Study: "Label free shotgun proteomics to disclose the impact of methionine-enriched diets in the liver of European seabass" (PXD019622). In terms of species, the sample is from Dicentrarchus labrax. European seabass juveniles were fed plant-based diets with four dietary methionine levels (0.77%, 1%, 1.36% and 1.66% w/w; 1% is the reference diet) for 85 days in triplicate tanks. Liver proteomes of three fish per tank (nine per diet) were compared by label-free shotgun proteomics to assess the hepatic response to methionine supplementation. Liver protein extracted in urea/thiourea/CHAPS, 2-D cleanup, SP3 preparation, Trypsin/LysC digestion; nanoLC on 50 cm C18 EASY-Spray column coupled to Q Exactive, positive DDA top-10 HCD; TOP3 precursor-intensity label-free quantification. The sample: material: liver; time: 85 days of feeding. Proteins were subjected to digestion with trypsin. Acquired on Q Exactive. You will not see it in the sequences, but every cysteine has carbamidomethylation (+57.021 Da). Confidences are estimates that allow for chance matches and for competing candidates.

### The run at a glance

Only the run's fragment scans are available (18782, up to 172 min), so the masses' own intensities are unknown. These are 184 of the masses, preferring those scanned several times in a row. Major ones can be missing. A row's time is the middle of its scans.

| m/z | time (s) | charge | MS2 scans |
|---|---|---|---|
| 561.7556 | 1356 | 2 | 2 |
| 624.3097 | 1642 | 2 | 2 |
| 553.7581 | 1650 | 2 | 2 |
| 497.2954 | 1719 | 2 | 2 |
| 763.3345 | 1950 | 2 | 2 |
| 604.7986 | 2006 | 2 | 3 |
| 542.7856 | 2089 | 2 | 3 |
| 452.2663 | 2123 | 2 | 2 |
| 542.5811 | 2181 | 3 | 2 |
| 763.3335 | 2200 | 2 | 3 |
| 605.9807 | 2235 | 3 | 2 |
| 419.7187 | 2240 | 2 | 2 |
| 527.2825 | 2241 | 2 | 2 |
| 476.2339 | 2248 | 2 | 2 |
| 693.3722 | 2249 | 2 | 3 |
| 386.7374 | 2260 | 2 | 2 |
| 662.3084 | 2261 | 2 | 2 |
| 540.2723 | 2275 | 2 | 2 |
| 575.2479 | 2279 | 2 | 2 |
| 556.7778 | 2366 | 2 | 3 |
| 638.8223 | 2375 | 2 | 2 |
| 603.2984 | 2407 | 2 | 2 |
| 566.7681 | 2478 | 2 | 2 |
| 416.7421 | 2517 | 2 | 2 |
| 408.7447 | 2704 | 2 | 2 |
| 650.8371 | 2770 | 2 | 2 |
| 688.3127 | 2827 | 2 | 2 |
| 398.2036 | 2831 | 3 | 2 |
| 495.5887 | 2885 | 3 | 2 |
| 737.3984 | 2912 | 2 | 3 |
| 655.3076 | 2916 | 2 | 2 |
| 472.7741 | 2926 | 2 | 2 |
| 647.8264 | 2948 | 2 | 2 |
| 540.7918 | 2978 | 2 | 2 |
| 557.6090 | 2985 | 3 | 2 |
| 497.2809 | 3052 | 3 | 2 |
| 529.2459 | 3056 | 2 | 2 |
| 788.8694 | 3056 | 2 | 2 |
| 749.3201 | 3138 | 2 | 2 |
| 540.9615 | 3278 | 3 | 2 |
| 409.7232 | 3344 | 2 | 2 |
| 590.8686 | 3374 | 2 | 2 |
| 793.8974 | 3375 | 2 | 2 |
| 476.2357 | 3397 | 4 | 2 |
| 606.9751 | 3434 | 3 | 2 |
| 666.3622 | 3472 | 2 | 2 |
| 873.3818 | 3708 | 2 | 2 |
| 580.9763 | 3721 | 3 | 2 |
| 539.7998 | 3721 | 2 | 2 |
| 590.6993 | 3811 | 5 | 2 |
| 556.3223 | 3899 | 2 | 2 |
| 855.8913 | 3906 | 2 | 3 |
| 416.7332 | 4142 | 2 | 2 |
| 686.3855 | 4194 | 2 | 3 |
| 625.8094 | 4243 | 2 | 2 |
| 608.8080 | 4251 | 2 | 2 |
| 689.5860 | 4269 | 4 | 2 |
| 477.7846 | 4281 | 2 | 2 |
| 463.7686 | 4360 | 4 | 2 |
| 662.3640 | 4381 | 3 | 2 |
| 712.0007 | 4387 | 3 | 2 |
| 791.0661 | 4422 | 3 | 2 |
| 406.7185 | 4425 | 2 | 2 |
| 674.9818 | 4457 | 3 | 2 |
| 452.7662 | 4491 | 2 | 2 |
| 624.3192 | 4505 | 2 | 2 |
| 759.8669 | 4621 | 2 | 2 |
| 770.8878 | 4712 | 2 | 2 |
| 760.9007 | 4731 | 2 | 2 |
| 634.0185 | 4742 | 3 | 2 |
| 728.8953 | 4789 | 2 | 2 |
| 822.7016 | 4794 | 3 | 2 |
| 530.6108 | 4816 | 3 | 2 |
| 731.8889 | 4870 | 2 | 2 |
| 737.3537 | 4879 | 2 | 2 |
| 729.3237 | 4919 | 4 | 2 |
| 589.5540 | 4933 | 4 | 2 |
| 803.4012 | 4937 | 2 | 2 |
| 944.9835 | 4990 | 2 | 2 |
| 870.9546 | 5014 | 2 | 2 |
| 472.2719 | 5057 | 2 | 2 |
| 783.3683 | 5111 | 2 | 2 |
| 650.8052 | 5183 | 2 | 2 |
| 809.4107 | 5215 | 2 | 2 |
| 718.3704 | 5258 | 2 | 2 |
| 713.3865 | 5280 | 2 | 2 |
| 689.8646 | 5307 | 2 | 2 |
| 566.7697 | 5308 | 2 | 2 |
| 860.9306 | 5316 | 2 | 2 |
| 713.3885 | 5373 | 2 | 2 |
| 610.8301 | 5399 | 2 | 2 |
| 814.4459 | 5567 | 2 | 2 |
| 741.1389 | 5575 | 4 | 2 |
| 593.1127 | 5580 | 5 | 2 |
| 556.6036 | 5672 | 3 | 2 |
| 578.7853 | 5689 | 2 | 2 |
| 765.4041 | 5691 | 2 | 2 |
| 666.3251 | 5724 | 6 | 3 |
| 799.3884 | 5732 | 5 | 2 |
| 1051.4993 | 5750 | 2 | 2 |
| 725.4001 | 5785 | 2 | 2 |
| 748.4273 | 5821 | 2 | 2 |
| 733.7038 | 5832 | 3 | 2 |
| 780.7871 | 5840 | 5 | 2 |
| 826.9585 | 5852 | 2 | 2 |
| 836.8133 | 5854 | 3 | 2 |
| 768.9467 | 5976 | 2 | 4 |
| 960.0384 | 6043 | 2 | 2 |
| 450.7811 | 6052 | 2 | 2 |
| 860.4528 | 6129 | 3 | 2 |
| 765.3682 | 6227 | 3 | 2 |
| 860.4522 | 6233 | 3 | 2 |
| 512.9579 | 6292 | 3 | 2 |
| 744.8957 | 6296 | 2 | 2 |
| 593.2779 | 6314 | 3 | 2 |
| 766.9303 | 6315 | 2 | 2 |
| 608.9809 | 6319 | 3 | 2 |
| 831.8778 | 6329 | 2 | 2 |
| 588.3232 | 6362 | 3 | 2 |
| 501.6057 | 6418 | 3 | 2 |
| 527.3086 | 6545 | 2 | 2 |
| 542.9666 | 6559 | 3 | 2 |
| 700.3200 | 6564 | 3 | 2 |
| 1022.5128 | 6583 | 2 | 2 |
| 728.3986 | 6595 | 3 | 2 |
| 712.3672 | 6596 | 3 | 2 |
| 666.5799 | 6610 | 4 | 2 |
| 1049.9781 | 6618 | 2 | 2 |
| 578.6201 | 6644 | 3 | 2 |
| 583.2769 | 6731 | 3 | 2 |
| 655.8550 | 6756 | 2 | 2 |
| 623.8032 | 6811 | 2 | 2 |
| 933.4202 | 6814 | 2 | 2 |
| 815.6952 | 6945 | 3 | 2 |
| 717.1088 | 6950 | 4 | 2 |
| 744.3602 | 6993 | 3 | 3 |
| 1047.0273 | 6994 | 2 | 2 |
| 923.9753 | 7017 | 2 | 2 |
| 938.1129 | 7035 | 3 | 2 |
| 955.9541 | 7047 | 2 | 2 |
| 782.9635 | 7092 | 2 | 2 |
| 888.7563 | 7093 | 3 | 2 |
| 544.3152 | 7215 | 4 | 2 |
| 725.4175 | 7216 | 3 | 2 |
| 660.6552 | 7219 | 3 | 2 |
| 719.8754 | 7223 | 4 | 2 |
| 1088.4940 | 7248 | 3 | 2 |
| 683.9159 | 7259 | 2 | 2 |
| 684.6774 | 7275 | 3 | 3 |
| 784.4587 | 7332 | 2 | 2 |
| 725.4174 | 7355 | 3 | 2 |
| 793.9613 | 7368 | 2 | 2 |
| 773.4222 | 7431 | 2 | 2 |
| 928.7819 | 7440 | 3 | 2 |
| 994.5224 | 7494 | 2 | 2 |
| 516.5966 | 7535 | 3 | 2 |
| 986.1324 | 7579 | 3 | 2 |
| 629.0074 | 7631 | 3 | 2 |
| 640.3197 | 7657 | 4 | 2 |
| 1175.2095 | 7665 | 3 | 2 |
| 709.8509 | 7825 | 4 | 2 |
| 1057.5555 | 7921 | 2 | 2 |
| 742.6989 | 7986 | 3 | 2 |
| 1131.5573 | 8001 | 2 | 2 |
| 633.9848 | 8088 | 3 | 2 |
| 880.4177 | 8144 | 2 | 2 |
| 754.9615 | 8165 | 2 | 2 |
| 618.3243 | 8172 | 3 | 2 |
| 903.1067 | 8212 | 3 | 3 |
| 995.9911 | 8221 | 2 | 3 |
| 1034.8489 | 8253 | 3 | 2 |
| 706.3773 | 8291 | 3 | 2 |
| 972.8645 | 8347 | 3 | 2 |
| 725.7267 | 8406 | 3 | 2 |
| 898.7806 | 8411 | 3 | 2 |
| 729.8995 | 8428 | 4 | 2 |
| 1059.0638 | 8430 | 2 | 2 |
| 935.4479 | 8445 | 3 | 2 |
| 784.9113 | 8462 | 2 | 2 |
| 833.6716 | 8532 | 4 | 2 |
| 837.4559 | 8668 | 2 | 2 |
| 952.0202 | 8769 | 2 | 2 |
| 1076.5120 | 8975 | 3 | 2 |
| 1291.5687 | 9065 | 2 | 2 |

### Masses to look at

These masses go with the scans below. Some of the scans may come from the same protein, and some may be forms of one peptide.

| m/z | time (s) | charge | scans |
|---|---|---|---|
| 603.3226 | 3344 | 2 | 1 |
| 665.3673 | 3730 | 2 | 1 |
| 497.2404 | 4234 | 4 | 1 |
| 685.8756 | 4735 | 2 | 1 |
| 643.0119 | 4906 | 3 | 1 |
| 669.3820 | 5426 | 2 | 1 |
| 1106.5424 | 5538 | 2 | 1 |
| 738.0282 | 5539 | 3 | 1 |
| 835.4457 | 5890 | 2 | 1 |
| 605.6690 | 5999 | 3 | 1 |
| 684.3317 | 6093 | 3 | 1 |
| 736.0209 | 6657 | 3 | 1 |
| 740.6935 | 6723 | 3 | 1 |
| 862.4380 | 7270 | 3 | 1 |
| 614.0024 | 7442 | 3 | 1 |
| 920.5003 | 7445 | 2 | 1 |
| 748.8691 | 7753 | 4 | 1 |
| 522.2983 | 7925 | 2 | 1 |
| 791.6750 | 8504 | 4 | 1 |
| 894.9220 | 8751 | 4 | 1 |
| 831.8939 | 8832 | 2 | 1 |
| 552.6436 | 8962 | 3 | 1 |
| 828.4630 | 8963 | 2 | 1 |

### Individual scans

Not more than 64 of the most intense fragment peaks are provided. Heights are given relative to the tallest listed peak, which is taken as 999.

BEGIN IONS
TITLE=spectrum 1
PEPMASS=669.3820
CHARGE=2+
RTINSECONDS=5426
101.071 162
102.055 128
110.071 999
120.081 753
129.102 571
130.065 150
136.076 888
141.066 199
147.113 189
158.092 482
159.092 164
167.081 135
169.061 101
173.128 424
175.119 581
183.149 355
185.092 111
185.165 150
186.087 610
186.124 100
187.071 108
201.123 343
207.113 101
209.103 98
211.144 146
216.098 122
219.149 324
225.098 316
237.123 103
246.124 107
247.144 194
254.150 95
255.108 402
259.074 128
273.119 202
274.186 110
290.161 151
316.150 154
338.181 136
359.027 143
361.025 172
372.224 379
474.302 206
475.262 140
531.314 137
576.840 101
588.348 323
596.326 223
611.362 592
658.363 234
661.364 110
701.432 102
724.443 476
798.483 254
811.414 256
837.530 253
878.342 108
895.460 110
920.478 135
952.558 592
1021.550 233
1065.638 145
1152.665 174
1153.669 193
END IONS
Top hit: NASIDILHSIVR
Confidence: near certain
Competing matches: none in contention
Source protein: 26S proteasome non-ATPase regulatory subunit 11 (PSMD11, E6ZI09)
Peaks accounted for: 110.07 (H immonium) | 186.09 (b2) | 952.56 (y8) | 611.36 (y5) | 175.12 (y1) | 158.09 (a2) | 724.44 (y6) | 255.11 (b3-H2O) | 837.53 (y7) | 474.30 (y4) | 273.12 (b3) | 1153.67 (y10 iso1) | 1152.67 (y10) | 316.15 (int. SID) | 1065.64 (y9) | 338.18 (int. LHS) | 274.19 (y2) | 576.84 (y10²⁺) | 169.06 (b2-NH3)

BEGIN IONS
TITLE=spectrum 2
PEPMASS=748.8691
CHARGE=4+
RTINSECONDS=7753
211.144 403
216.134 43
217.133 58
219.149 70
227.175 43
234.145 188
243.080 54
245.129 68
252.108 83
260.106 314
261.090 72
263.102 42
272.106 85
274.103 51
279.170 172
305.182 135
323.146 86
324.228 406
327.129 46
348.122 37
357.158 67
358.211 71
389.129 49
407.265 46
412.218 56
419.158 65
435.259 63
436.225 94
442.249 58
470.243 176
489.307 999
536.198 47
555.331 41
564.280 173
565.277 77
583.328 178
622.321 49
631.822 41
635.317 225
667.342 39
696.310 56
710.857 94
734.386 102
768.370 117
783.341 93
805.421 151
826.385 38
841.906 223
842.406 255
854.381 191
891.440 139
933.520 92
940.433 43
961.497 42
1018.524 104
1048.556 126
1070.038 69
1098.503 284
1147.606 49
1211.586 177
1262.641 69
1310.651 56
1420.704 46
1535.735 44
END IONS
Top hit: ASMELGGHAPFIVFDSADVDKAVAGAMASK
Confidence: near certain
Competing matches: none in contention
Source protein: a variant or close relative of Succinate-semialdehyde dehydrogenase (A0A8P4G5P1)
Peaks accounted for: 260.11 (int. GAM) | 1098.50 (b11) | 842.41 (y17²⁺ iso1) | 635.32 (y7) | 841.91 (y17²⁺) | 854.38 (b9) | 234.15 (y2) | 1211.59 (b12) | 564.28 (y6) | 805.42 (y9) | 891.44 (y18²⁺) | 305.18 (y3) | 768.37 (y16²⁺) | 734.39 (y8) | 710.86 (y15²⁺) | 436.23 (y4) | 783.34 (b8) | 933.52 (y10) | 323.15 (int. GGHA) | 272.11 (b3-H2O) | 252.11 (int. GGH) | 261.09 (int. ME) | 358.21 (int. PFI) | 1070.04 (y21²⁺) | 1262.64 (y13) | 245.13 (y5-H2O²⁺) | 419.16 (b4) | 1310.65 (b13) | 243.08 (int. ME-H2O) | 274.10 (int. DSA) | 1147.61 (y12) | 389.13 (int. DSAD) | 1420.70 (y15) | 1535.74 (y16) | 216.13 (y2-H2O) | 263.10 (int. FD) | 631.82 (y13²⁺) | 667.34 (y14²⁺) | 826.39 (a9) | 348.12 (int. SME)

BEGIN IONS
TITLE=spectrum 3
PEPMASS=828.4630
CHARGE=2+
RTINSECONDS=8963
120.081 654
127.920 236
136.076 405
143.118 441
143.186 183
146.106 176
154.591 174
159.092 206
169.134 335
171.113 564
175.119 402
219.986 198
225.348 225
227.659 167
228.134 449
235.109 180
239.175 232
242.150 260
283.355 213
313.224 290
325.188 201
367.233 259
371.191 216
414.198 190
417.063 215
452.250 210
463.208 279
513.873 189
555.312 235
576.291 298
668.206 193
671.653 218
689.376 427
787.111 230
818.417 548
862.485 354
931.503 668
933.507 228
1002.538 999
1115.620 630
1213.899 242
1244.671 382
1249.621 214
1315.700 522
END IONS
Top hit: AVGLAELALELLCQR
Confidence: near certain
Competing matches: none in contention
Source protein: Acyl-CoA dehydrogenase family member 11 (ACAD11, E6ZIY7)
Peaks accounted for: 1002.54 (y8) | 931.50 (y7) | 1115.62 (y9) | 171.11 (b2) | 818.42 (y6) | 1315.70 (y11) | 228.13 (b3) | 143.12 (a2) | 689.38 (y5) | 175.12 (y1) | 1244.67 (y10) | 576.29 (y4) | 463.21 (y3) | 242.15 (int. GLA) | 371.19 (int. GLAE)

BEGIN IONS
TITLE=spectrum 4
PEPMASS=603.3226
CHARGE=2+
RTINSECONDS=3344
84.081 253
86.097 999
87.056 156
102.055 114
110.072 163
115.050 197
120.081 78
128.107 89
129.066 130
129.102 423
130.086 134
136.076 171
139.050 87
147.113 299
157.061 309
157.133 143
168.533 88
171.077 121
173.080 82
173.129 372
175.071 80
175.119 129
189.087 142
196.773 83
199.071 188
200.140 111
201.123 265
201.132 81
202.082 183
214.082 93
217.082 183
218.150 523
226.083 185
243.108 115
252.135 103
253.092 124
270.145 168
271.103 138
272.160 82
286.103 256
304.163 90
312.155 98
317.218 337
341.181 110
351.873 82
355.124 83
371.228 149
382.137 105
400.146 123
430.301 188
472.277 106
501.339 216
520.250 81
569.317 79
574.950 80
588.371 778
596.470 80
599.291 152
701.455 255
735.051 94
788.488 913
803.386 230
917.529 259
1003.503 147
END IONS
Top hit: GGSSESISALVAK
Confidence: near certain
Competing matches: none in contention
Source protein: Complement component C8 beta chain (A0A8P4GIN7)
Peaks accounted for: 86.10 (L/I immonium) | 788.49 (y8) | 588.37 (y6) | 218.15 (y2) | 129.10 (y1-H2O) | 317.22 (y3) | 157.06 (int. SS-H2O) | 147.11 (y1) | 201.12 (y2-NH3) | 917.53 (y9) | 701.46 (y7) | 84.08 (K-NH3 immonium) | 501.34 (y5) | 115.05 (b2) | 199.07 (int. SE-H2O) | 430.30 (y4) | 202.08 (b3) | 217.08 (int. SE) | 87.06 (a2) | 371.23 (int. SALV) | 189.09 (int. SE-CO) | 271.10 (b4-H2O) | 130.09 (y1-NH3) | 400.15 (b5-H2O) | 102.06 (E immonium) | 200.14 (y2-H2O) | 272.16 (int. ISA) | 175.07 (int. SS)

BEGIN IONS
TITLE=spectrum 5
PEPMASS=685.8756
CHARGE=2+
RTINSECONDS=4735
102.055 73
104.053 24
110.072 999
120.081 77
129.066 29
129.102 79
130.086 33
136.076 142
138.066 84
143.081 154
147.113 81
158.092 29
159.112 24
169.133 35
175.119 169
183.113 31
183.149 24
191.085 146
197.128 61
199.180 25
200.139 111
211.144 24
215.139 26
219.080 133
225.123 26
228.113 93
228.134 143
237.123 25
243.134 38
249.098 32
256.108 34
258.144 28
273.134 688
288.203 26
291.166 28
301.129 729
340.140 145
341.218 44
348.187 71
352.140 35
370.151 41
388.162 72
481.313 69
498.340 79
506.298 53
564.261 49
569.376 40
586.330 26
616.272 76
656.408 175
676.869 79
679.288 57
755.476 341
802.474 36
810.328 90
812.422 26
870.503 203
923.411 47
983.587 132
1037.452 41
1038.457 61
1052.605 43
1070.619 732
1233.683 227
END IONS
Top hit: HYSLDVSAPLLR
Confidence: near certain
Competing matches: none in contention
Source protein: Succinate-semialdehyde dehydrogenase (A0A8P4G5P1)
Peaks accounted for: 110.07 (H immonium) | 1070.62 (y10) | 301.13 (b2) | 273.13 (a2) | 755.48 (y7) | 1233.68 (y11) | 870.50 (y8) | 656.41 (y6) | 175.12 (y1) | 136.08 (Y immonium) | 983.59 (y9) | 676.87 (p-H2O²⁺) | 498.34 (y4) | 616.27 (b5) | 388.16 (b3) | 481.31 (y4-NH3) | 1052.61 (y10-H2O) | 370.15 (b3-H2O) | 569.38 (y5) | 158.09 (y1-NH3) | 258.14 (int. VSA) | 288.20 (y2) | 211.14 (int. PL) | 183.15 (int. PL-CO)
Probable second peptide in the scan: SMINLMDTDGSGK (2+), giving 147.11 (y1) | 219.08 (b2) | 291.17 (y3) | 348.19 (y4) | 564.26 (y6) | 679.29 (y7) | 810.33 (y8) | 923.41 (y9) | 1037.45 (y10)

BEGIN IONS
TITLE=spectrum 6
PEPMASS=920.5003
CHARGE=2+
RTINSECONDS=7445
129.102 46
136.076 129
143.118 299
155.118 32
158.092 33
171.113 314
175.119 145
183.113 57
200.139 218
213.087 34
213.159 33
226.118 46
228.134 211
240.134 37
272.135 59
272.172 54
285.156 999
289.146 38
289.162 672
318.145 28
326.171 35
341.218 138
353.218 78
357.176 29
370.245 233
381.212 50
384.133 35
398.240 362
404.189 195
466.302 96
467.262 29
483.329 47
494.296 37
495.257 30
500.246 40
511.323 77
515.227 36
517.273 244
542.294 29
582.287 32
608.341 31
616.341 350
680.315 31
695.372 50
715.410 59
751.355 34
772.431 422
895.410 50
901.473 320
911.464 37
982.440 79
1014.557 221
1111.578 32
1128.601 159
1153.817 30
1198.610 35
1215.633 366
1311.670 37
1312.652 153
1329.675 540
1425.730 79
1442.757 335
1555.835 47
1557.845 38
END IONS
Top hit: GINILNSNLEGVVLDNR
Confidence: near certain
Competing matches: none in contention
Source protein: Complement component C8 beta chain (A0A8P4GIN7)
Peaks accounted for: 285.16 (b3) | 289.16 (y2) | 1329.68 (y12) | 772.43 (y7) | 1215.63 (y11) | 398.24 (b4) | 616.34 (y5) | 1442.76 (y13) | 901.47 (y8) | 171.11 (b2) | 143.12 (a2) | 517.27 (y4) | 370.25 (a4) | 1014.56 (y9) | 200.14 (int. IN-CO) | 228.13 (int. IN) | 404.19 (y3) | 1128.60 (y10) | 1312.65 (y12-NH3) | 175.12 (y1) | 341.22 (int. INI) | 1425.73 (y13-NH3) | 511.32 (b5) | 272.14 (y2-NH3) | 715.41 (y6) | 381.21 (b4-NH3) | 695.37 (b7-NH3) | 483.33 (a5) | 1555.84 (y14) | 500.25 (y4-NH3) | 494.30 (b5-NH3) | 1311.67 (y12-H2O) | 1198.61 (y11-NH3) | 158.09 (y1-NH3) | 213.16 (int. VL) | 1111.58 (y10-NH3) | 608.34 (b6-NH3) | 357.18 (int. NLE)

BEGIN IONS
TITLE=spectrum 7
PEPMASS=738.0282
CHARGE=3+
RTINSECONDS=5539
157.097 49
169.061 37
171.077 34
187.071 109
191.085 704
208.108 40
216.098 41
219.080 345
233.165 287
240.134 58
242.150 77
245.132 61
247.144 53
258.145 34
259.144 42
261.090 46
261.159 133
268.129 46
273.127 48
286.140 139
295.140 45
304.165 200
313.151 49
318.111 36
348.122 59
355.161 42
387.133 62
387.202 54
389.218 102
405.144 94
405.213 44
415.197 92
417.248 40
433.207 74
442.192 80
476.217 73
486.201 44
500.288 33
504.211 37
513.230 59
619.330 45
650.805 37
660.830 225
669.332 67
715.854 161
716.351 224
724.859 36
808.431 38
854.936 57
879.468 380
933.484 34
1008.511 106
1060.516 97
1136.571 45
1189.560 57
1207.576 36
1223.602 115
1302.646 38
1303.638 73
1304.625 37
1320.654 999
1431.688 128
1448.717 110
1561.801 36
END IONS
Top hit: SMEGVFIQPSQEPLRHDEL
Confidence: near certain
Competing matches: none in contention
Source protein: MIR domain-containing protein (sdf2l1, A0A8C4IP12)
Peaks accounted for: 1320.65 (y11) | 191.09 (a2) | 879.47 (y7) | 219.08 (b2) | 233.17 (int. FI-CO) | 660.83 (y11²⁺) | 716.35 (y12-NH3²⁺) | 304.17 (int. GVF) | 715.85 (y12-H2O²⁺) | 286.14 (int. EGV) | 261.16 (int. FI) | 1431.69 (y12-NH3) | 1223.60 (y10) | 1448.72 (y12) | 187.07 (int. EG) | 1008.51 (y8) | 389.22 (int. FIQ) | 405.14 (b4) | 442.19 (int. PSQE) | 242.15 (int. IQ) | 433.21 (int. EGVF) | 476.22 (a5) | 1303.64 (y11-NH3) | 669.33 (y5) | 387.13 (b4-H2O) | 348.12 (b3) | 513.23 (y4) | 854.94 (y14²⁺) | 247.14 (int. VF) | 157.10 (int. GV) | 313.15 (int. QPS) | 268.13 (int. EGV-H2O) | 261.09 (int. ME) | 1136.57 (y9) | 619.33 (int. PLRHD) | 295.14 (int. QPS-H2O) | 486.20 (b5-H2O) | 355.16 (int. QEP) | 216.10 (int. SQ) | 417.25 (int. GVFI) | 1302.65 (y11-H2O) | 504.21 (b5) | 169.06 (int. EG-H2O) | 318.11 (int. MEG) | 1561.80 (y13) | 724.86 (y12²⁺)

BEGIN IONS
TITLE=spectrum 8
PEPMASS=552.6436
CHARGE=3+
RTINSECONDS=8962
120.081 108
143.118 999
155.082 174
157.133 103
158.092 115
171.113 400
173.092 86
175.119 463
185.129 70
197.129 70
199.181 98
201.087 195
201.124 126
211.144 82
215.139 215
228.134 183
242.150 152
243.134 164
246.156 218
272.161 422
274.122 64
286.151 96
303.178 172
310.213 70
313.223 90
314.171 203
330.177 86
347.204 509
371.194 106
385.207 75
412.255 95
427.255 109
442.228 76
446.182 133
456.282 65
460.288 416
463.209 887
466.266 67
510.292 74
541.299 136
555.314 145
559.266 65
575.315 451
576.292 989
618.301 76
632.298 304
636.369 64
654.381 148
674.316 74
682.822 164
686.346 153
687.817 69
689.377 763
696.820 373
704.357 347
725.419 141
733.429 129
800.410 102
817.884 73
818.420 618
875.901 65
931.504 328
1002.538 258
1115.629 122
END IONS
The same neutral mass as scan 3, at another charge and at about the same time. Recurring here: that scan's y1, y3, y4, y5, y6, y7, y8 and y9.
Top hit: AVGLAELALELLCQR
Confidence: near certain
Competing matches: none in contention
Source protein: Acyl-CoA dehydrogenase family member 11 (ACAD11, E6ZIY7)
Peaks accounted for: 143.12 (a2) | 576.29 (y4) | 463.21 (y3) | 689.38 (y5) | 818.42 (y6) | 175.12 (y1) | 171.11 (b2) | 931.50 (y7) | 1002.54 (y8) | 215.14 (int. EL-CO) | 314.17 (int. LAE) | 201.09 (int. AE) | 228.13 (b3) | 303.18 (y2) | 243.13 (int. EL) | 242.15 (int. GLA) | 654.38 (b7) | 725.42 (b8) | 541.30 (b6) | 446.18 (y3-NH3) | 1115.63 (y9) | 158.09 (y1-NH3) | 427.26 (int. LAEL) | 371.19 (int. GLAE) | 157.13 (int. LA-CO) | 800.41 (y6-H2O) | 286.15 (y2-NH3) | 412.26 (b5) | 173.09 (int. AE-CO) | 385.21 (int. AELA) | 185.13 (int. LA) | 559.27 (y4-NH3) | 274.12 (int. LC) | 636.37 (b7-H2O)

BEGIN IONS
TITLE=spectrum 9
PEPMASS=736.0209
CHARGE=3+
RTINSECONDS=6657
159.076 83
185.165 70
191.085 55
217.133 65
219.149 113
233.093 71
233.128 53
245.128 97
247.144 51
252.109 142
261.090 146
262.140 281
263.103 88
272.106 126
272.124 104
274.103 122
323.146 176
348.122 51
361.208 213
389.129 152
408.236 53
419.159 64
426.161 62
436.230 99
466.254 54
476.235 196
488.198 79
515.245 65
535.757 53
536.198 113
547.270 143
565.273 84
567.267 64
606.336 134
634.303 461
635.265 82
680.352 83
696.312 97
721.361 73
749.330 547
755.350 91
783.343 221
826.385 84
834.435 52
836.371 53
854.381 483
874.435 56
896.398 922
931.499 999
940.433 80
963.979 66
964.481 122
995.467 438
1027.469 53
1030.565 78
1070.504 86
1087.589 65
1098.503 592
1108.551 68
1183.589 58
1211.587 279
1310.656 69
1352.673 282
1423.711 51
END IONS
Relative to scan 2, the neutral mass is about 786.41 Da lighter. Shared peaks include that scan's b4, b8, b9, b11, b12 and b13. Shifted by that mass: scan 2's y12 to 361.21 (y3 here), y13 to 476.24 (y4 here), y15 to 634.30 (y6 here), y16 to 749.33 (y7 here).
Top hit: ASMELGGHAPFIVFDSADVDK
Confidence: near certain
Competing matches: none in contention
Source protein: a variant or close relative of Succinate-semialdehyde dehydrogenase (A0A8P4G5P1)
Peaks accounted for: 896.40 (y8) | 1098.50 (b11) | 749.33 (y7) | 854.38 (b9) | 634.30 (y6) | 995.47 (y9) | 1352.67 (y12) | 262.14 (y2) | 1211.59 (b12) | 783.34 (b8) | 361.21 (y3) | 476.24 (y4) | 323.15 (int. GGHA) | 389.13 (int. DSAD) | 261.09 (int. ME) | 547.27 (y5) | 252.11 (int. GGH) | 272.11 (b3-H2O) | 274.10 (int. DSA) | 219.15 (int. VF-CO) | 245.13 (int. PF) | 755.35 (a8) | 263.10 (int. FD) | 1070.50 (a11) | 826.39 (a9) | 159.08 (b2) | 1310.66 (b13) | 1108.55 (y10) | 217.13 (int. PF-CO) | 419.16 (b4) | 1183.59 (a12) | 836.37 (b9-H2O) | 1423.71 (y13) | 348.12 (int. SME) | 247.14 (int. VF)

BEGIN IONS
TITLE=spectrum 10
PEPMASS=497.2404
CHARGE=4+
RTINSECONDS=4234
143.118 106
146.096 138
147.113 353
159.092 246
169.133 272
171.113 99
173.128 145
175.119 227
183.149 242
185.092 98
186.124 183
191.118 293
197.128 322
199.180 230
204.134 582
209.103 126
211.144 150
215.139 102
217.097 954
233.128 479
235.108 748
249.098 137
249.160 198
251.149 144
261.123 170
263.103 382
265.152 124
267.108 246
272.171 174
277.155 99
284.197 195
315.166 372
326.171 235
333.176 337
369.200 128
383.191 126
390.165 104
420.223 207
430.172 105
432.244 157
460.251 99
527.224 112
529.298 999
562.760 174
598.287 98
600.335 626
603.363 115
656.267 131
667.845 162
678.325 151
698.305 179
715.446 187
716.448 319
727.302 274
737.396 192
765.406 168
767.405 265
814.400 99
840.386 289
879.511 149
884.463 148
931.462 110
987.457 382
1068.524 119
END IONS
Top hit: FDPYEHEALFHAPVEGK
Confidence: near certain
Competing matches: none in contention
Source protein: GrpE protein homolog (grpel1, A0A8P4K2Y8)
Peaks accounted for: 529.30 (y5) | 235.11 (a2) | 600.34 (y6) | 204.13 (y2) | 263.10 (b2) | 315.17 (y3-H2O) | 147.11 (y1) | 333.18 (y3) | 727.30 (int. PYEHEA) | 326.17 (int. PVE) | 737.40 (y7) | 186.12 (y2-H2O) | 667.85 (y12²⁺) | 432.24 (y4) | 884.46 (y8) | 656.27 (int. PYEHE) | 369.20 (y7²⁺) | 383.19 (int. PVEG) | 265.15 (y5²⁺) | 527.22 (int. PYEH) | 430.17 (int. YEH) | 390.17 (int. PYE)

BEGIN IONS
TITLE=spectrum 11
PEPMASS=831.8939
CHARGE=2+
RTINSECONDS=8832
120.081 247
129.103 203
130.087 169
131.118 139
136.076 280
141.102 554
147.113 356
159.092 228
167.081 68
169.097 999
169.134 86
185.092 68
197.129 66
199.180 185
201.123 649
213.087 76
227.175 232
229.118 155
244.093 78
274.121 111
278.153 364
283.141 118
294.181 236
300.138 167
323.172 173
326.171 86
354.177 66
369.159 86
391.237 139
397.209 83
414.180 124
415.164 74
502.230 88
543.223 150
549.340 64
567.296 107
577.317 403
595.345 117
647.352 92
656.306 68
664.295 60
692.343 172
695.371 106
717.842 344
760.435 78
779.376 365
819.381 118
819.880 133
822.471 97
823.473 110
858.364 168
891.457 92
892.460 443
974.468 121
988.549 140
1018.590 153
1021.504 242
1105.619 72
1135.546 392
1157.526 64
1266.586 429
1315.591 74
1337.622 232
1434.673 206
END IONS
Top hit: DIPAMNELSDWLMK
Confidence: near certain
Competing matches: none in contention
Source protein: Acyl-CoA dehydrogenase family member 11 (ACAD11, E6ZIY7)
Peaks accounted for: 169.10 (int. PA) | 201.12 (a2) | 141.10 (int. PA-CO) | 892.46 (y7) | 1266.59 (y10) | 577.32 (y4) | 1135.55 (y9) | 779.38 (y6) | 278.15 (y2) | 147.11 (y1) | 717.84 (y12²⁺) | 1021.50 (y8) | 1337.62 (y11) | 159.09 (W immonium) | 1434.67 (y12) | 129.10 (y1-H2O) | 692.34 (y5) | 130.09 (y1-NH3) | 300.14 (int. PAM) | 229.12 (b2) | 543.22 (int. PAMNE) | 391.24 (y3) | 414.18 (int. PAMN) | 502.23 (int. LSDW) | 326.17 (b3) | 397.21 (b4) | 244.09 (int. NE) | 656.31 (int. PAMNEL)

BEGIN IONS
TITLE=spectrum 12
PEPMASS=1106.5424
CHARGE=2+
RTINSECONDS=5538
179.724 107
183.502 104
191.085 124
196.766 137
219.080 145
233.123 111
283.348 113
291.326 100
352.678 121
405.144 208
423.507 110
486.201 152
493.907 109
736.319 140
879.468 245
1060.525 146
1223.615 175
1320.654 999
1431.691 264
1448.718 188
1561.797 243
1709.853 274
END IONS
Same neutral mass as scan 7, in a different charge state and at about the same time. Shared peaks include that scan's b2, b4, y7, y10, y11, y12 and y13.
Top hit: SMEGVFIQPSQEPLRHDEL
Confidence: very likely
Competing matches: none in contention
Source protein: MIR domain-containing protein (sdf2l1, A0A8C4IP12)
Peaks accounted for: 1320.65 (y11) | 1431.69 (y12-NH3) | 879.47 (y7) | 1561.80 (y13) | 405.14 (b4) | 1448.72 (y12) | 1223.62 (y10) | 486.20 (b5-H2O) | 219.08 (b2) | 191.09 (a2)

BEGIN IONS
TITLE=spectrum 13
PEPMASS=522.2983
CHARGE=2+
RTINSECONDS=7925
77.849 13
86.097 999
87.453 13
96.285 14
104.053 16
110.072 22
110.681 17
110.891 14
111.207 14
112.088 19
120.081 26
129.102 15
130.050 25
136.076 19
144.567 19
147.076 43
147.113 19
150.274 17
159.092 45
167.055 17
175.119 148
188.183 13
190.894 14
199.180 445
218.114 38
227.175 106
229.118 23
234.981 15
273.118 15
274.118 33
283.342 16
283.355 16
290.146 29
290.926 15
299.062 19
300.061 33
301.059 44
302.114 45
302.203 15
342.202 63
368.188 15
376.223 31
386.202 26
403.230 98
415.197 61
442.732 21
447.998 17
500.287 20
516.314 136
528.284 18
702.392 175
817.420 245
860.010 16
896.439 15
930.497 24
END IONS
Top hit: LLDWLLDR
Confidence: near certain
Competing matches: none in contention
Source protein: CDK5 regulatory subunit-associated protein 3 (CDK5RAP3, E6ZI22)
Peaks accounted for: 86.10 (L/I immonium) | 199.18 (a2) | 817.42 (y6) | 702.39 (y5) | 175.12 (y1) | 516.31 (y4) | 227.18 (b2) | 403.23 (y3) | 342.20 (b3) | 415.20 (int. LDW) | 302.11 (int. DW) | 159.09 (W immonium) | 274.12 (int. DW-CO) | 290.15 (y2) | 386.20 (y3-NH3) | 930.50 (y7) | 229.12 (int. LD) | 500.29 (a4) | 112.09 (R-NH3 immonium) | 528.28 (b4) | 273.12 (y2-NH3)

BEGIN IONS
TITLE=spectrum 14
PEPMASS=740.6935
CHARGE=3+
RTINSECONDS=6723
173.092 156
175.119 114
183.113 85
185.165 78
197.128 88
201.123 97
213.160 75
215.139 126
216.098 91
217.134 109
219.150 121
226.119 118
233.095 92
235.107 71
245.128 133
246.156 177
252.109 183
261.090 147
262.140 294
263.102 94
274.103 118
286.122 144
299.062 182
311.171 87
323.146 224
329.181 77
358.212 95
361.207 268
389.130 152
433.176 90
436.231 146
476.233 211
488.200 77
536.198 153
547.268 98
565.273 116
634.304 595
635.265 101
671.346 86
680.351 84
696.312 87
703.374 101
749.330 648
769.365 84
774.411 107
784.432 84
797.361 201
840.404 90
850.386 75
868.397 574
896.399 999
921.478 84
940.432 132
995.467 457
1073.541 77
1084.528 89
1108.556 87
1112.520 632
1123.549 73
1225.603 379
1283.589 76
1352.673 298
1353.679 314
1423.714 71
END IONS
Top hit: ATMELGGHAPFIVFDSADVDK
Confidence: near certain
Competing matches: none in contention
Source protein: Succinate-semialdehyde dehydrogenase (A0A8P4G5P1)
Peaks accounted for: 896.40 (y8) | 749.33 (y7) | 1112.52 (b11) | 634.30 (y6) | 868.40 (b9) | 995.47 (y9) | 1225.60 (b12) | 1353.68 (y12 iso1) | 1352.67 (y12) | 262.14 (y2) | 361.21 (y3) | 323.15 (int. GGHA) | 476.23 (y4) | 797.36 (b8) | 252.11 (int. GGH) | 173.09 (b2) | 389.13 (int. DSAD) | 261.09 (int. ME) | 286.12 (b3-H2O) | 245.13 (int. PF) | 274.10 (int. DSA) | 217.13 (int. PF-CO) | 547.27 (y5) | 358.21 (int. PFI) | 263.10 (int. FD) | 233.10 (int. TM) | 840.40 (a9) | 433.18 (b4) | 1084.53 (a11) | 1108.56 (y10) | 769.37 (a8) | 185.17 (int. IV-CO) | 213.16 (int. IV) | 850.39 (b9-H2O) | 1423.71 (y13) | 235.11 (int. FD-CO)

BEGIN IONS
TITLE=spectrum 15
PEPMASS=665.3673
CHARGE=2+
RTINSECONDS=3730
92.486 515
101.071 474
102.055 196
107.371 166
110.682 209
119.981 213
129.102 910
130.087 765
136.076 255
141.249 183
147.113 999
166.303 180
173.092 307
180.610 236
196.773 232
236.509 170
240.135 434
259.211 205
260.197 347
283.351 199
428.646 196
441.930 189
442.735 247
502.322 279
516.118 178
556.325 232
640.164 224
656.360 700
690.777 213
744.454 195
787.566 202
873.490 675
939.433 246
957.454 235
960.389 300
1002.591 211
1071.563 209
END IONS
Top hit: EAQKELEELIK
Confidence: near certain
Competing matches: none in contention
Source protein: Vigilin (hdlbpa, A0A8C4IMB9)
Peaks accounted for: 147.11 (y1) | 129.10 (y1-H2O) | 130.09 (y1-NH3) | 656.36 (p-H2O²⁺) | 873.49 (y7) | 101.07 (Q immonium) | 260.20 (y2) | 173.09 (a2) | 502.32 (y4) | 939.43 (b8-H2O) | 957.45 (b8) | 556.33 (y9-H2O²⁺) | 102.06 (a1) | 744.45 (y6)

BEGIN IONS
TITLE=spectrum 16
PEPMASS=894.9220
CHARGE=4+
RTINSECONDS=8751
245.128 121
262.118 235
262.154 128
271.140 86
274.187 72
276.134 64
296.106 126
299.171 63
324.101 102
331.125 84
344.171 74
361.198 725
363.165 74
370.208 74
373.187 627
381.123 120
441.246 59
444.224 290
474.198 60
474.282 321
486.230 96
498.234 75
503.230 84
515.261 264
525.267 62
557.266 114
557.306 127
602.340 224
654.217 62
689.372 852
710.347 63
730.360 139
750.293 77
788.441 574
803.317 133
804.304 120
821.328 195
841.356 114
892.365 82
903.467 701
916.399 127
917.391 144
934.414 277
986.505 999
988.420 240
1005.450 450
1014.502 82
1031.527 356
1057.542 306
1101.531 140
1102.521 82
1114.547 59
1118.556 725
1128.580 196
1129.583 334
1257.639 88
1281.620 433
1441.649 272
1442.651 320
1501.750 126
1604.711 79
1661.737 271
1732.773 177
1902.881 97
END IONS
Top hit: FNTEEEALAIANASNVGLAGYCYSQDVSQIWR
Confidence: near certain
Competing matches: none in contention
Source protein: Succinate-semialdehyde dehydrogenase (A0A8P4G5P1)
Peaks accounted for: 689.37 (y5) | 361.20 (y2) | 903.47 (y7) | 788.44 (y6) | 1005.45 (b9) | 1281.62 (y10) | 1031.53 (y8) | 474.28 (y3) | 1442.65 (y11 iso1) | 934.41 (b8) | 1441.65 (y11) | 1661.74 (y13) | 515.26 (int. SQIW) | 988.42 (b9-NH3) | 262.12 (b2) | 602.34 (y4) | 821.33 (b7) | 1732.77 (y14) | 917.39 (b8-NH3) | 803.32 (b7-H2O) | 916.40 (b8-H2O) | 296.11 (int. YC-CO) | 381.12 (int. GYC) | 804.30 (b7-NH3) | 324.10 (int. YC) | 1902.88 (y16) | 271.14 (int. NVG) | 331.13 (int. SQD) | 1014.50 (y8-NH3) | 1604.71 (y12) | 750.29 (b6) | 344.17 (y2-NH3) | 363.17 (b3) | 370.21 (int. AIAN) | 299.17 (int. IAN) | 474.20 (b4-H2O)

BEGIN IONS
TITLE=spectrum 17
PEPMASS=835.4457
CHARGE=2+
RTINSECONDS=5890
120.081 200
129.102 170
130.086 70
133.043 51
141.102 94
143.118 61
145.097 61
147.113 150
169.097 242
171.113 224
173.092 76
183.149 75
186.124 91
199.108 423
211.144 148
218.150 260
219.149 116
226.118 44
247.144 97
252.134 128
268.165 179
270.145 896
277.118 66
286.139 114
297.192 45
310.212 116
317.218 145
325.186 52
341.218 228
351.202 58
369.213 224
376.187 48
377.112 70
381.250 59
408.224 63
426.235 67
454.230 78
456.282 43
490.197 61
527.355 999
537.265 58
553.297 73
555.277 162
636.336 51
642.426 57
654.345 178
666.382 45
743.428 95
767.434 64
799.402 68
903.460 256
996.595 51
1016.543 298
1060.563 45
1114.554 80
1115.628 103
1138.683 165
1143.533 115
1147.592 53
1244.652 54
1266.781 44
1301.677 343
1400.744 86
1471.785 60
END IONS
Top hit: TPAVGEVLCTDPLVAK
Confidence: near certain
Competing matches: none in contention
Source protein: Succinate-semialdehyde dehydrogenase (A0A8P4G5P1)
Peaks accounted for: 527.36 (y5) | 270.15 (b3) | 199.11 (b2) | 1301.68 (y12) | 1016.54 (y9) | 218.15 (y2) | 903.46 (y8) | 169.10 (int. PA) | 341.22 (a4) | 369.21 (b4) | 171.11 (a2) | 268.17 (int. PAV) | 654.35 (b7) | 129.10 (y1-H2O) | 555.28 (b6) | 147.11 (y1) | 211.14 (int. PL) | 317.22 (y3) | 252.13 (b3-H2O) | 310.21 (int. PLV) | 1143.53 (b11) | 286.14 (int. VGE) | 743.43 (y7) | 141.10 (int. PA-CO) | 1400.74 (y13) | 454.23 (int. PAVGE) | 183.15 (int. PL-CO) | 553.30 (int. PAVGEV) | 130.09 (y1-NH3) | 377.11 (int. CTD) | 426.24 (b5) | 767.43 (b8) | 408.22 (b5-H2O) | 490.20 (int. LCTD) | 1471.79 (y14) | 381.25 (int. PLVA) | 351.20 (b4-H2O) | 537.27 (b6-H2O) | 1244.65 (y11) | 325.19 (int. PAVG) | 133.04 (C(cam) immonium) | 636.34 (b7-H2O)

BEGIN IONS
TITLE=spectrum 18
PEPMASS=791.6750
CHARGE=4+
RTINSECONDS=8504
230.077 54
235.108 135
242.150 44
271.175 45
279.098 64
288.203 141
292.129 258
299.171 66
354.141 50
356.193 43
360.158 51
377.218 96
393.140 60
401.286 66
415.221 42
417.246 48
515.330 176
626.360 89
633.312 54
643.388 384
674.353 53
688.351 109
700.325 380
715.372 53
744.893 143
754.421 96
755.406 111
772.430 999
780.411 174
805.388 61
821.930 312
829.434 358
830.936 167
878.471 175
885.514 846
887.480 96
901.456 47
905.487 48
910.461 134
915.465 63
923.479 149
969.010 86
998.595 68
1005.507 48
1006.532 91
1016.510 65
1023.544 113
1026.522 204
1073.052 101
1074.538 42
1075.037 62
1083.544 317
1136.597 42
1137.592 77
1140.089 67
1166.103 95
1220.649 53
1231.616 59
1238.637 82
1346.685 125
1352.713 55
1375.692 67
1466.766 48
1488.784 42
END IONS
Top hit: AELRDDPIINTHLATLYDNLLEQNLIR
Confidence: near certain
Competing matches: none in contention
Source protein: 26S proteasome non-ATPase regulatory subunit 11 (PSMD11, E6ZI09)
Peaks accounted for: 772.43 (y6) | 885.51 (y7) | 643.39 (y5) | 700.33 (b6) | 1083.54 (b19²⁺) | 821.93 (b15-H2O²⁺) | 1026.52 (b18²⁺) | 515.33 (y4) | 878.47 (b16-H2O²⁺) | 780.41 (b14²⁺) | 830.94 (b15²⁺) | 744.89 (b13²⁺) | 288.20 (y2) | 910.46 (b8) | 1023.54 (b9) | 755.41 (y6-NH3) | 688.35 (b12²⁺) | 754.42 (y6-H2O) | 887.48 (b16²⁺) | 626.36 (y5-NH3) | 969.01 (b17²⁺) | 1238.64 (b11) | 1137.59 (b10) | 998.60 (y8) | 1375.69 (b12) | 1140.09 (b20²⁺) | 401.29 (y3) | 279.10 (int. YD) | 1075.04 (b19-NH3²⁺) | 393.14 (int. YDN) | 230.08 (int. DN) | 271.18 (y2-NH3) | 356.19 (int. QNL) | 1074.54 (b19-H2O²⁺) | 1488.78 (b13)

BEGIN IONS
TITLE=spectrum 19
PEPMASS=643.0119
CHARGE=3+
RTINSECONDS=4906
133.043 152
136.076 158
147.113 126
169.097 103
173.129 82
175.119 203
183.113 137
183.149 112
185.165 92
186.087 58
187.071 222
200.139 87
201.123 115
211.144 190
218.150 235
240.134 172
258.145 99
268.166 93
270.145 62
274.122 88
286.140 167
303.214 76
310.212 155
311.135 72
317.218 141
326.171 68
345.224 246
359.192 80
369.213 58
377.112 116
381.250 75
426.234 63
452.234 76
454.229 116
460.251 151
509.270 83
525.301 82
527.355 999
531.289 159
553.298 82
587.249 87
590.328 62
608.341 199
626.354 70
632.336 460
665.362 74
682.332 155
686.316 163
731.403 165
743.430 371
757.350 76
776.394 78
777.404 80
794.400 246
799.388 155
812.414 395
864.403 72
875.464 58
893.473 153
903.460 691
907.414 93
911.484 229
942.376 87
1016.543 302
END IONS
Against scan 17, this peptide measures about 257.14 Da heavier. Shared peaks include that scan's y1, y2, y3, y5, y7, y8 and y9. Moved by the same mass: scan 17's b4 to 626.35 (b6 here), b6 to 812.41 (b8 here), b7 to 911.48 (b9 here).
Top hit: EKTPAVGEVLCTDPLVAK
Confidence: near certain
Competing matches: none in contention
Source protein: Succinate-semialdehyde dehydrogenase (A0A8P4G5P1)
Peaks accounted for: 527.36 (y5) | 903.46 (y8) | 812.41 (b8) | 743.43 (y7) | 1016.54 (y9) | 794.40 (b8-H2O) | 218.15 (y2) | 911.48 (b9) | 187.07 (int. GE) | 608.34 (b6-H2O) | 211.14 (int. PL) | 240.13 (b2-H2O) | 286.14 (int. VGE) | 310.21 (int. PLV) | 893.47 (b9-H2O) | 133.04 (C(cam) immonium) | 317.22 (y3) | 147.11 (y1) | 377.11 (int. CTD) | 454.23 (int. PAVGE) | 201.12 (y2-NH3) | 183.15 (int. PL-CO) | 169.10 (int. PA) | 258.15 (b2) | 268.17 (int. PAV) | 274.12 (int. LC) | 200.14 (y2-H2O) | 509.27 (b5-H2O) | 553.30 (int. PAVGEV) | 359.19 (b3) | 452.23 (y8²⁺) | 381.25 (int. PLVA) | 665.36 (b7-H2O) | 626.35 (b6) | 326.17 (int. DPL) | 270.15 (int. TPA) | 369.21 (int. TPAV)

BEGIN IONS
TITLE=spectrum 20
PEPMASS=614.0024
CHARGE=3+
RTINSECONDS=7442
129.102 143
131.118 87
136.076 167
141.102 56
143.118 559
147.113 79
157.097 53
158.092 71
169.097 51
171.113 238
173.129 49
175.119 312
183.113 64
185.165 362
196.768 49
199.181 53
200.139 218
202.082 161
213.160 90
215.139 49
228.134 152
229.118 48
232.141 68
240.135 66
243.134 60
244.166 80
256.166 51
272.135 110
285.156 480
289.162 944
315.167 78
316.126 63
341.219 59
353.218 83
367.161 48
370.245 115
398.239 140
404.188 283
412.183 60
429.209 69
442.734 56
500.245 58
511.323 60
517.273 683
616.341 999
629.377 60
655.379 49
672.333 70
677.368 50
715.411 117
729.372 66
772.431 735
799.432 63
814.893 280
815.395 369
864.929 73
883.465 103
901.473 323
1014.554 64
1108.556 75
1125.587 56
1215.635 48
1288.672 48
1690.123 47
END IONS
Same neutral mass as scan 6, in a different charge state and at about the same time. The peaks in common include that scan's y3, y4, y5, y6, y7, y8, y9 and y11.
Top hit: GINILNSNLEGVVLDNR
Confidence: near certain
Competing matches: none in contention
Source protein: Complement component C8 beta chain (A0A8P4GIN7)
Peaks accounted for: 616.34 (y5) | 289.16 (y2) | 772.43 (y7) | 517.27 (y4) | 143.12 (a2) | 285.16 (b3) | 185.17 (int. VL-CO) | 901.47 (y8) | 175.12 (y1) | 404.19 (y3) | 171.11 (b2) | 200.14 (int. IN-CO) | 202.08 (int. NS) | 228.13 (int. IN) | 129.10 (int. GV-CO) | 398.24 (b4) | 715.41 (y6) | 370.25 (a4) | 272.14 (y2-NH3) | 883.47 (y8-H2O) | 213.16 (int. VL) | 315.17 (int. LNS) | 1108.56 (b11-NH3) | 158.09 (y1-NH3) | 429.21 (int. LNSN) | 1014.55 (y9) | 316.13 (int. NSN) | 511.32 (b5) | 243.13 (int. LE) | 341.22 (int. INI) | 500.25 (y4-NH3) | 1125.59 (b11) | 157.10 (int. GV) | 256.17 (int. GVV) | 215.14 (int. LE-CO) | 1215.64 (y11) | 229.12 (int. LD)

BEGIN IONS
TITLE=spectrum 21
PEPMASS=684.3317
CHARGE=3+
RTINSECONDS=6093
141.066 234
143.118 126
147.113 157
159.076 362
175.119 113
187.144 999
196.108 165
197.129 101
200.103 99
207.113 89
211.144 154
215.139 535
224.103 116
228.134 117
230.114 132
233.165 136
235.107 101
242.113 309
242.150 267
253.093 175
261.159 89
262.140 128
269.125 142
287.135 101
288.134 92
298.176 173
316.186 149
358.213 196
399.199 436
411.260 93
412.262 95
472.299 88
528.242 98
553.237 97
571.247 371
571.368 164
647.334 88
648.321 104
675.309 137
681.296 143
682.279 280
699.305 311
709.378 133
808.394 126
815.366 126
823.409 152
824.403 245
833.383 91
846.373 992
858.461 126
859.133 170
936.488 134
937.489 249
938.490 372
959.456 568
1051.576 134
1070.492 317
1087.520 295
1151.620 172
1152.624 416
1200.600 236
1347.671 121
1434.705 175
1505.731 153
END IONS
Top hit: GTTGTQASFLQLFQGDHDK
Confidence: near certain
Competing matches: none in contention
Source protein: Adenylosuccinate lyase (adsl, A0A8P4KE20)
Peaks accounted for: 846.37 (y7) | 959.46 (y8) | 399.20 (y3) | 571.25 (y5) | 159.08 (b2) | 1070.49 (y9-NH3) | 699.31 (y6) | 242.11 (b3-H2O) | 1087.52 (y9) | 682.28 (y6-NH3) | 242.15 (int. LQ) | 1200.60 (y10) | 141.07 (b2-H2O) | 253.09 (int. DH) | 1434.71 (y12) | 147.11 (y1) | 1505.73 (y13) | 681.30 (y6-H2O) | 269.13 (int. GTQ-H2O) | 233.17 (int. FL-CO) | 230.11 (int. TQ) | 262.14 (y2) | 808.39 (y14-H2O²⁺) | 1347.67 (y11) | 235.11 (int. SF) | 287.14 (int. GTQ) | 200.10 (y3²⁺) | 528.24 (b6-H2O) | 553.24 (y5-H2O) | 833.38 (b9-H2O) | 207.11 (int. SF-CO) | 261.16 (int. FL)

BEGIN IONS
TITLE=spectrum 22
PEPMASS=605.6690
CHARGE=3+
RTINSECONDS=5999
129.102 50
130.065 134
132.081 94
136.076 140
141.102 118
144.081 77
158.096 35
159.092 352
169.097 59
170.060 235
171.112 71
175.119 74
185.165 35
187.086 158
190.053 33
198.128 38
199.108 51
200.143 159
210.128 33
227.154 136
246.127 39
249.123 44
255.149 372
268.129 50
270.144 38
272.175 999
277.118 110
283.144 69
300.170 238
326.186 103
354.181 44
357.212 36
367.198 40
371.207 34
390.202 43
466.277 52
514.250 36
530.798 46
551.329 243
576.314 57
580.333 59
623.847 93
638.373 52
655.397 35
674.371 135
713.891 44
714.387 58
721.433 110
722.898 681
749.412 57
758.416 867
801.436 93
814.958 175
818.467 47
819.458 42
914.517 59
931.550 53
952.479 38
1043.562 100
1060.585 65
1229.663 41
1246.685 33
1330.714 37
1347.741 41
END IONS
Top hit: WIAPTSVELYNLRPR
Confidence: near certain
Competing matches: none in contention
Source protein: NADH dehydrogenase [ubiquinone] 1 alpha subcomplex subunit 13 (ndufa13, A0A8P4K6F6)
Peaks accounted for: 758.42 (y13²⁺) | 722.90 (y12²⁺) | 159.09 (W immonium) | 300.17 (b2) | 814.96 (y14²⁺) | 136.08 (Y immonium) | 674.37 (y11²⁺) | 141.10 (int. AP-CO) | 1043.56 (y8-NH3) | 801.44 (y6-NH3) | 623.85 (y10²⁺) | 175.12 (y1) | 171.11 (int. PT-CO) | 1060.59 (y8) | 169.10 (int. AP) | 580.33 (y9²⁺) | 914.52 (y7-NH3) | 714.39 (y12-NH3²⁺) | 749.41 (y13-H2O²⁺) | 931.55 (y7) | 638.37 (y5-NH3) | 466.28 (y7²⁺) | 199.11 (int. PT) | 818.47 (y6) | 530.80 (y8²⁺) | 713.89 (y12-H2O²⁺) | 1347.74 (y11) | 1229.66 (y10-NH3) | 270.14 (int. APT) | 1330.71 (y11-NH3) | 514.25 (int. PTSVE) | 655.40 (y5) | 371.21 (b3) | 1246.69 (y10)

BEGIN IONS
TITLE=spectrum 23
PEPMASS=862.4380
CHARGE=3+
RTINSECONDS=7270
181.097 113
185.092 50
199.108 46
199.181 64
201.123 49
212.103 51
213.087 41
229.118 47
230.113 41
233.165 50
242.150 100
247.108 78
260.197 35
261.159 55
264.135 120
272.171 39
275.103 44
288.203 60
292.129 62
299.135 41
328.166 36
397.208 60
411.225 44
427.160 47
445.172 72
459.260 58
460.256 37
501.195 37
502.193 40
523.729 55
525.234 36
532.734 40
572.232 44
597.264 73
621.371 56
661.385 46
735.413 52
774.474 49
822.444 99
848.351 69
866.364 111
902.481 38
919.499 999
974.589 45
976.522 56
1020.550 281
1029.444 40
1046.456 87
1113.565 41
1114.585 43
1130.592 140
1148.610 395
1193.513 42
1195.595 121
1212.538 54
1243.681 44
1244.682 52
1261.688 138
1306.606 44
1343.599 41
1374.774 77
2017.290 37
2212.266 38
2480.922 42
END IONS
Top hit: QYSTGQSNPTFLIQTPSNSFVLR
Confidence: near certain
Competing matches: none in contention
Source protein: Acyl-CoA dehydrogenase family member 11 (ACAD11, E6ZIY7)
Peaks accounted for: 919.50 (y8) | 1148.61 (y10) | 1020.55 (y9) | 1130.59 (y10-H2O) | 1261.69 (y11) | 264.14 (a2) | 181.10 (int. PT-H2O) | 866.36 (b8) | 242.15 (int. IQ) | 822.44 (y7) | 1046.46 (b10-H2O) | 1374.77 (y12) | 848.35 (b8-H2O) | 292.13 (b2) | 288.20 (y2) | 459.26 (int. PTFL) | 621.37 (y5) | 261.16 (int. FL) | 1244.68 (y11-H2O iso1) | 735.41 (y6) | 212.10 (int. NP) | 185.09 (int. PS) | 233.17 (int. FL-CO) | 199.11 (int. PT) | 1306.61 (b12-H2O) | 275.10 (b2-NH3) | 1243.68 (y11-H2O) | 1193.51 (b11-H2O) | 299.14 (int. SNP) | 230.11 (int. QT) | 902.48 (y8-NH3) | 460.26 (y8²⁺)

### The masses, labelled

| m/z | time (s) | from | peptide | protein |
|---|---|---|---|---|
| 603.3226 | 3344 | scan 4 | GGSSESISALVAK | Complement component C8 beta chain (A0A8P4GIN7) |
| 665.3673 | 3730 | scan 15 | EAQKELEELIK | hdlbpa |
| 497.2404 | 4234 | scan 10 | FDPYEHEALFHAPVEGK | grpel1 |
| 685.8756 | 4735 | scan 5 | HYSLDVSAPLLR | Succinate-semialdehyde dehydrogenase (A0A8P4G5P1) |
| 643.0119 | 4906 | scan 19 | EKTPAVGEVLCTDPLVAK | Succinate-semialdehyde dehydrogenase (A0A8P4G5P1) |
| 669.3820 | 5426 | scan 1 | NASIDILHSIVR | PSMD11 |
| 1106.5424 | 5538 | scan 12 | SMEGVFIQPSQEPLRHDEL | sdf2l1 |
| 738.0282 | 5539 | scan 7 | SMEGVFIQPSQEPLRHDEL | sdf2l1 |
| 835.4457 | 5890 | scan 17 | TPAVGEVLCTDPLVAK | Succinate-semialdehyde dehydrogenase (A0A8P4G5P1) |
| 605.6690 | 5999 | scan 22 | WIAPTSVELYNLRPR | ndufa13 |
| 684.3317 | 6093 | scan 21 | GTTGTQASFLQLFQGDHDK | adsl |
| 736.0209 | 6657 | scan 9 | ASMELGGHAPFIVFDSADVDK | a variant or close relative of Succinate-semialdehyde dehydrogenase (A0A8P4G5P1) |
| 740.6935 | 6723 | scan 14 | ATMELGGHAPFIVFDSADVDK | Succinate-semialdehyde dehydrogenase (A0A8P4G5P1) |
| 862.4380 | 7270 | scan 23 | QYSTGQSNPTFLIQTPSNSFVLR | ACAD11 |
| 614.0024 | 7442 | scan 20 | GINILNSNLEGVVLDNR | Complement component C8 beta chain (A0A8P4GIN7) |
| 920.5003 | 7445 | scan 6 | GINILNSNLEGVVLDNR | Complement component C8 beta chain (A0A8P4GIN7) |
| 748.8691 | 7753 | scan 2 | ASMELGGHAPFIVFDSADVDKAVAGAMASK | a variant or close relative of Succinate-semialdehyde dehydrogenase (A0A8P4G5P1) |
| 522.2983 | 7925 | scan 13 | LLDWLLDR | CDK5RAP3 |
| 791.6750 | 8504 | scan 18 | AELRDDPIINTHLATLYDNLLEQNLIR | PSMD11 |
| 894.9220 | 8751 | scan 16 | FNTEEEALAIANASNVGLAGYCYSQDVSQIWR | Succinate-semialdehyde dehydrogenase (A0A8P4G5P1) |
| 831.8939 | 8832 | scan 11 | DIPAMNELSDWLMK | ACAD11 |
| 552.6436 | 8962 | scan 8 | AVGLAELALELLCQR | ACAD11 |
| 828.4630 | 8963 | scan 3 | AVGLAELALELLCQR | ACAD11 |

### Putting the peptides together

- Scans 1 and 18: 2 peptides of 26S proteasome non-ATPase regulatory subunit 11 (PSMD11, E6ZI09). These scans cover residues 21-32 and 311-337 of its 422 residues.
- Scans 2, 5, 9, 14, 16, 17 and 19: 7 peptides of Succinate-semialdehyde dehydrogenase (A0A8P4G5P1) or of its close relatives.
- Scans 3, 8, 11 and 23: 3 peptides of Acyl-CoA dehydrogenase family member 11 (ACAD11, E6ZIY7). These scans cover residues 39-61, 185-198 and 647-661 of its 788 residues.
- Scans 4, 6 and 20: 2 peptides of Complement component C8 beta chain (A0A8P4GIN7). These scans cover residues 560-576 and 806-818 of its 969 residues.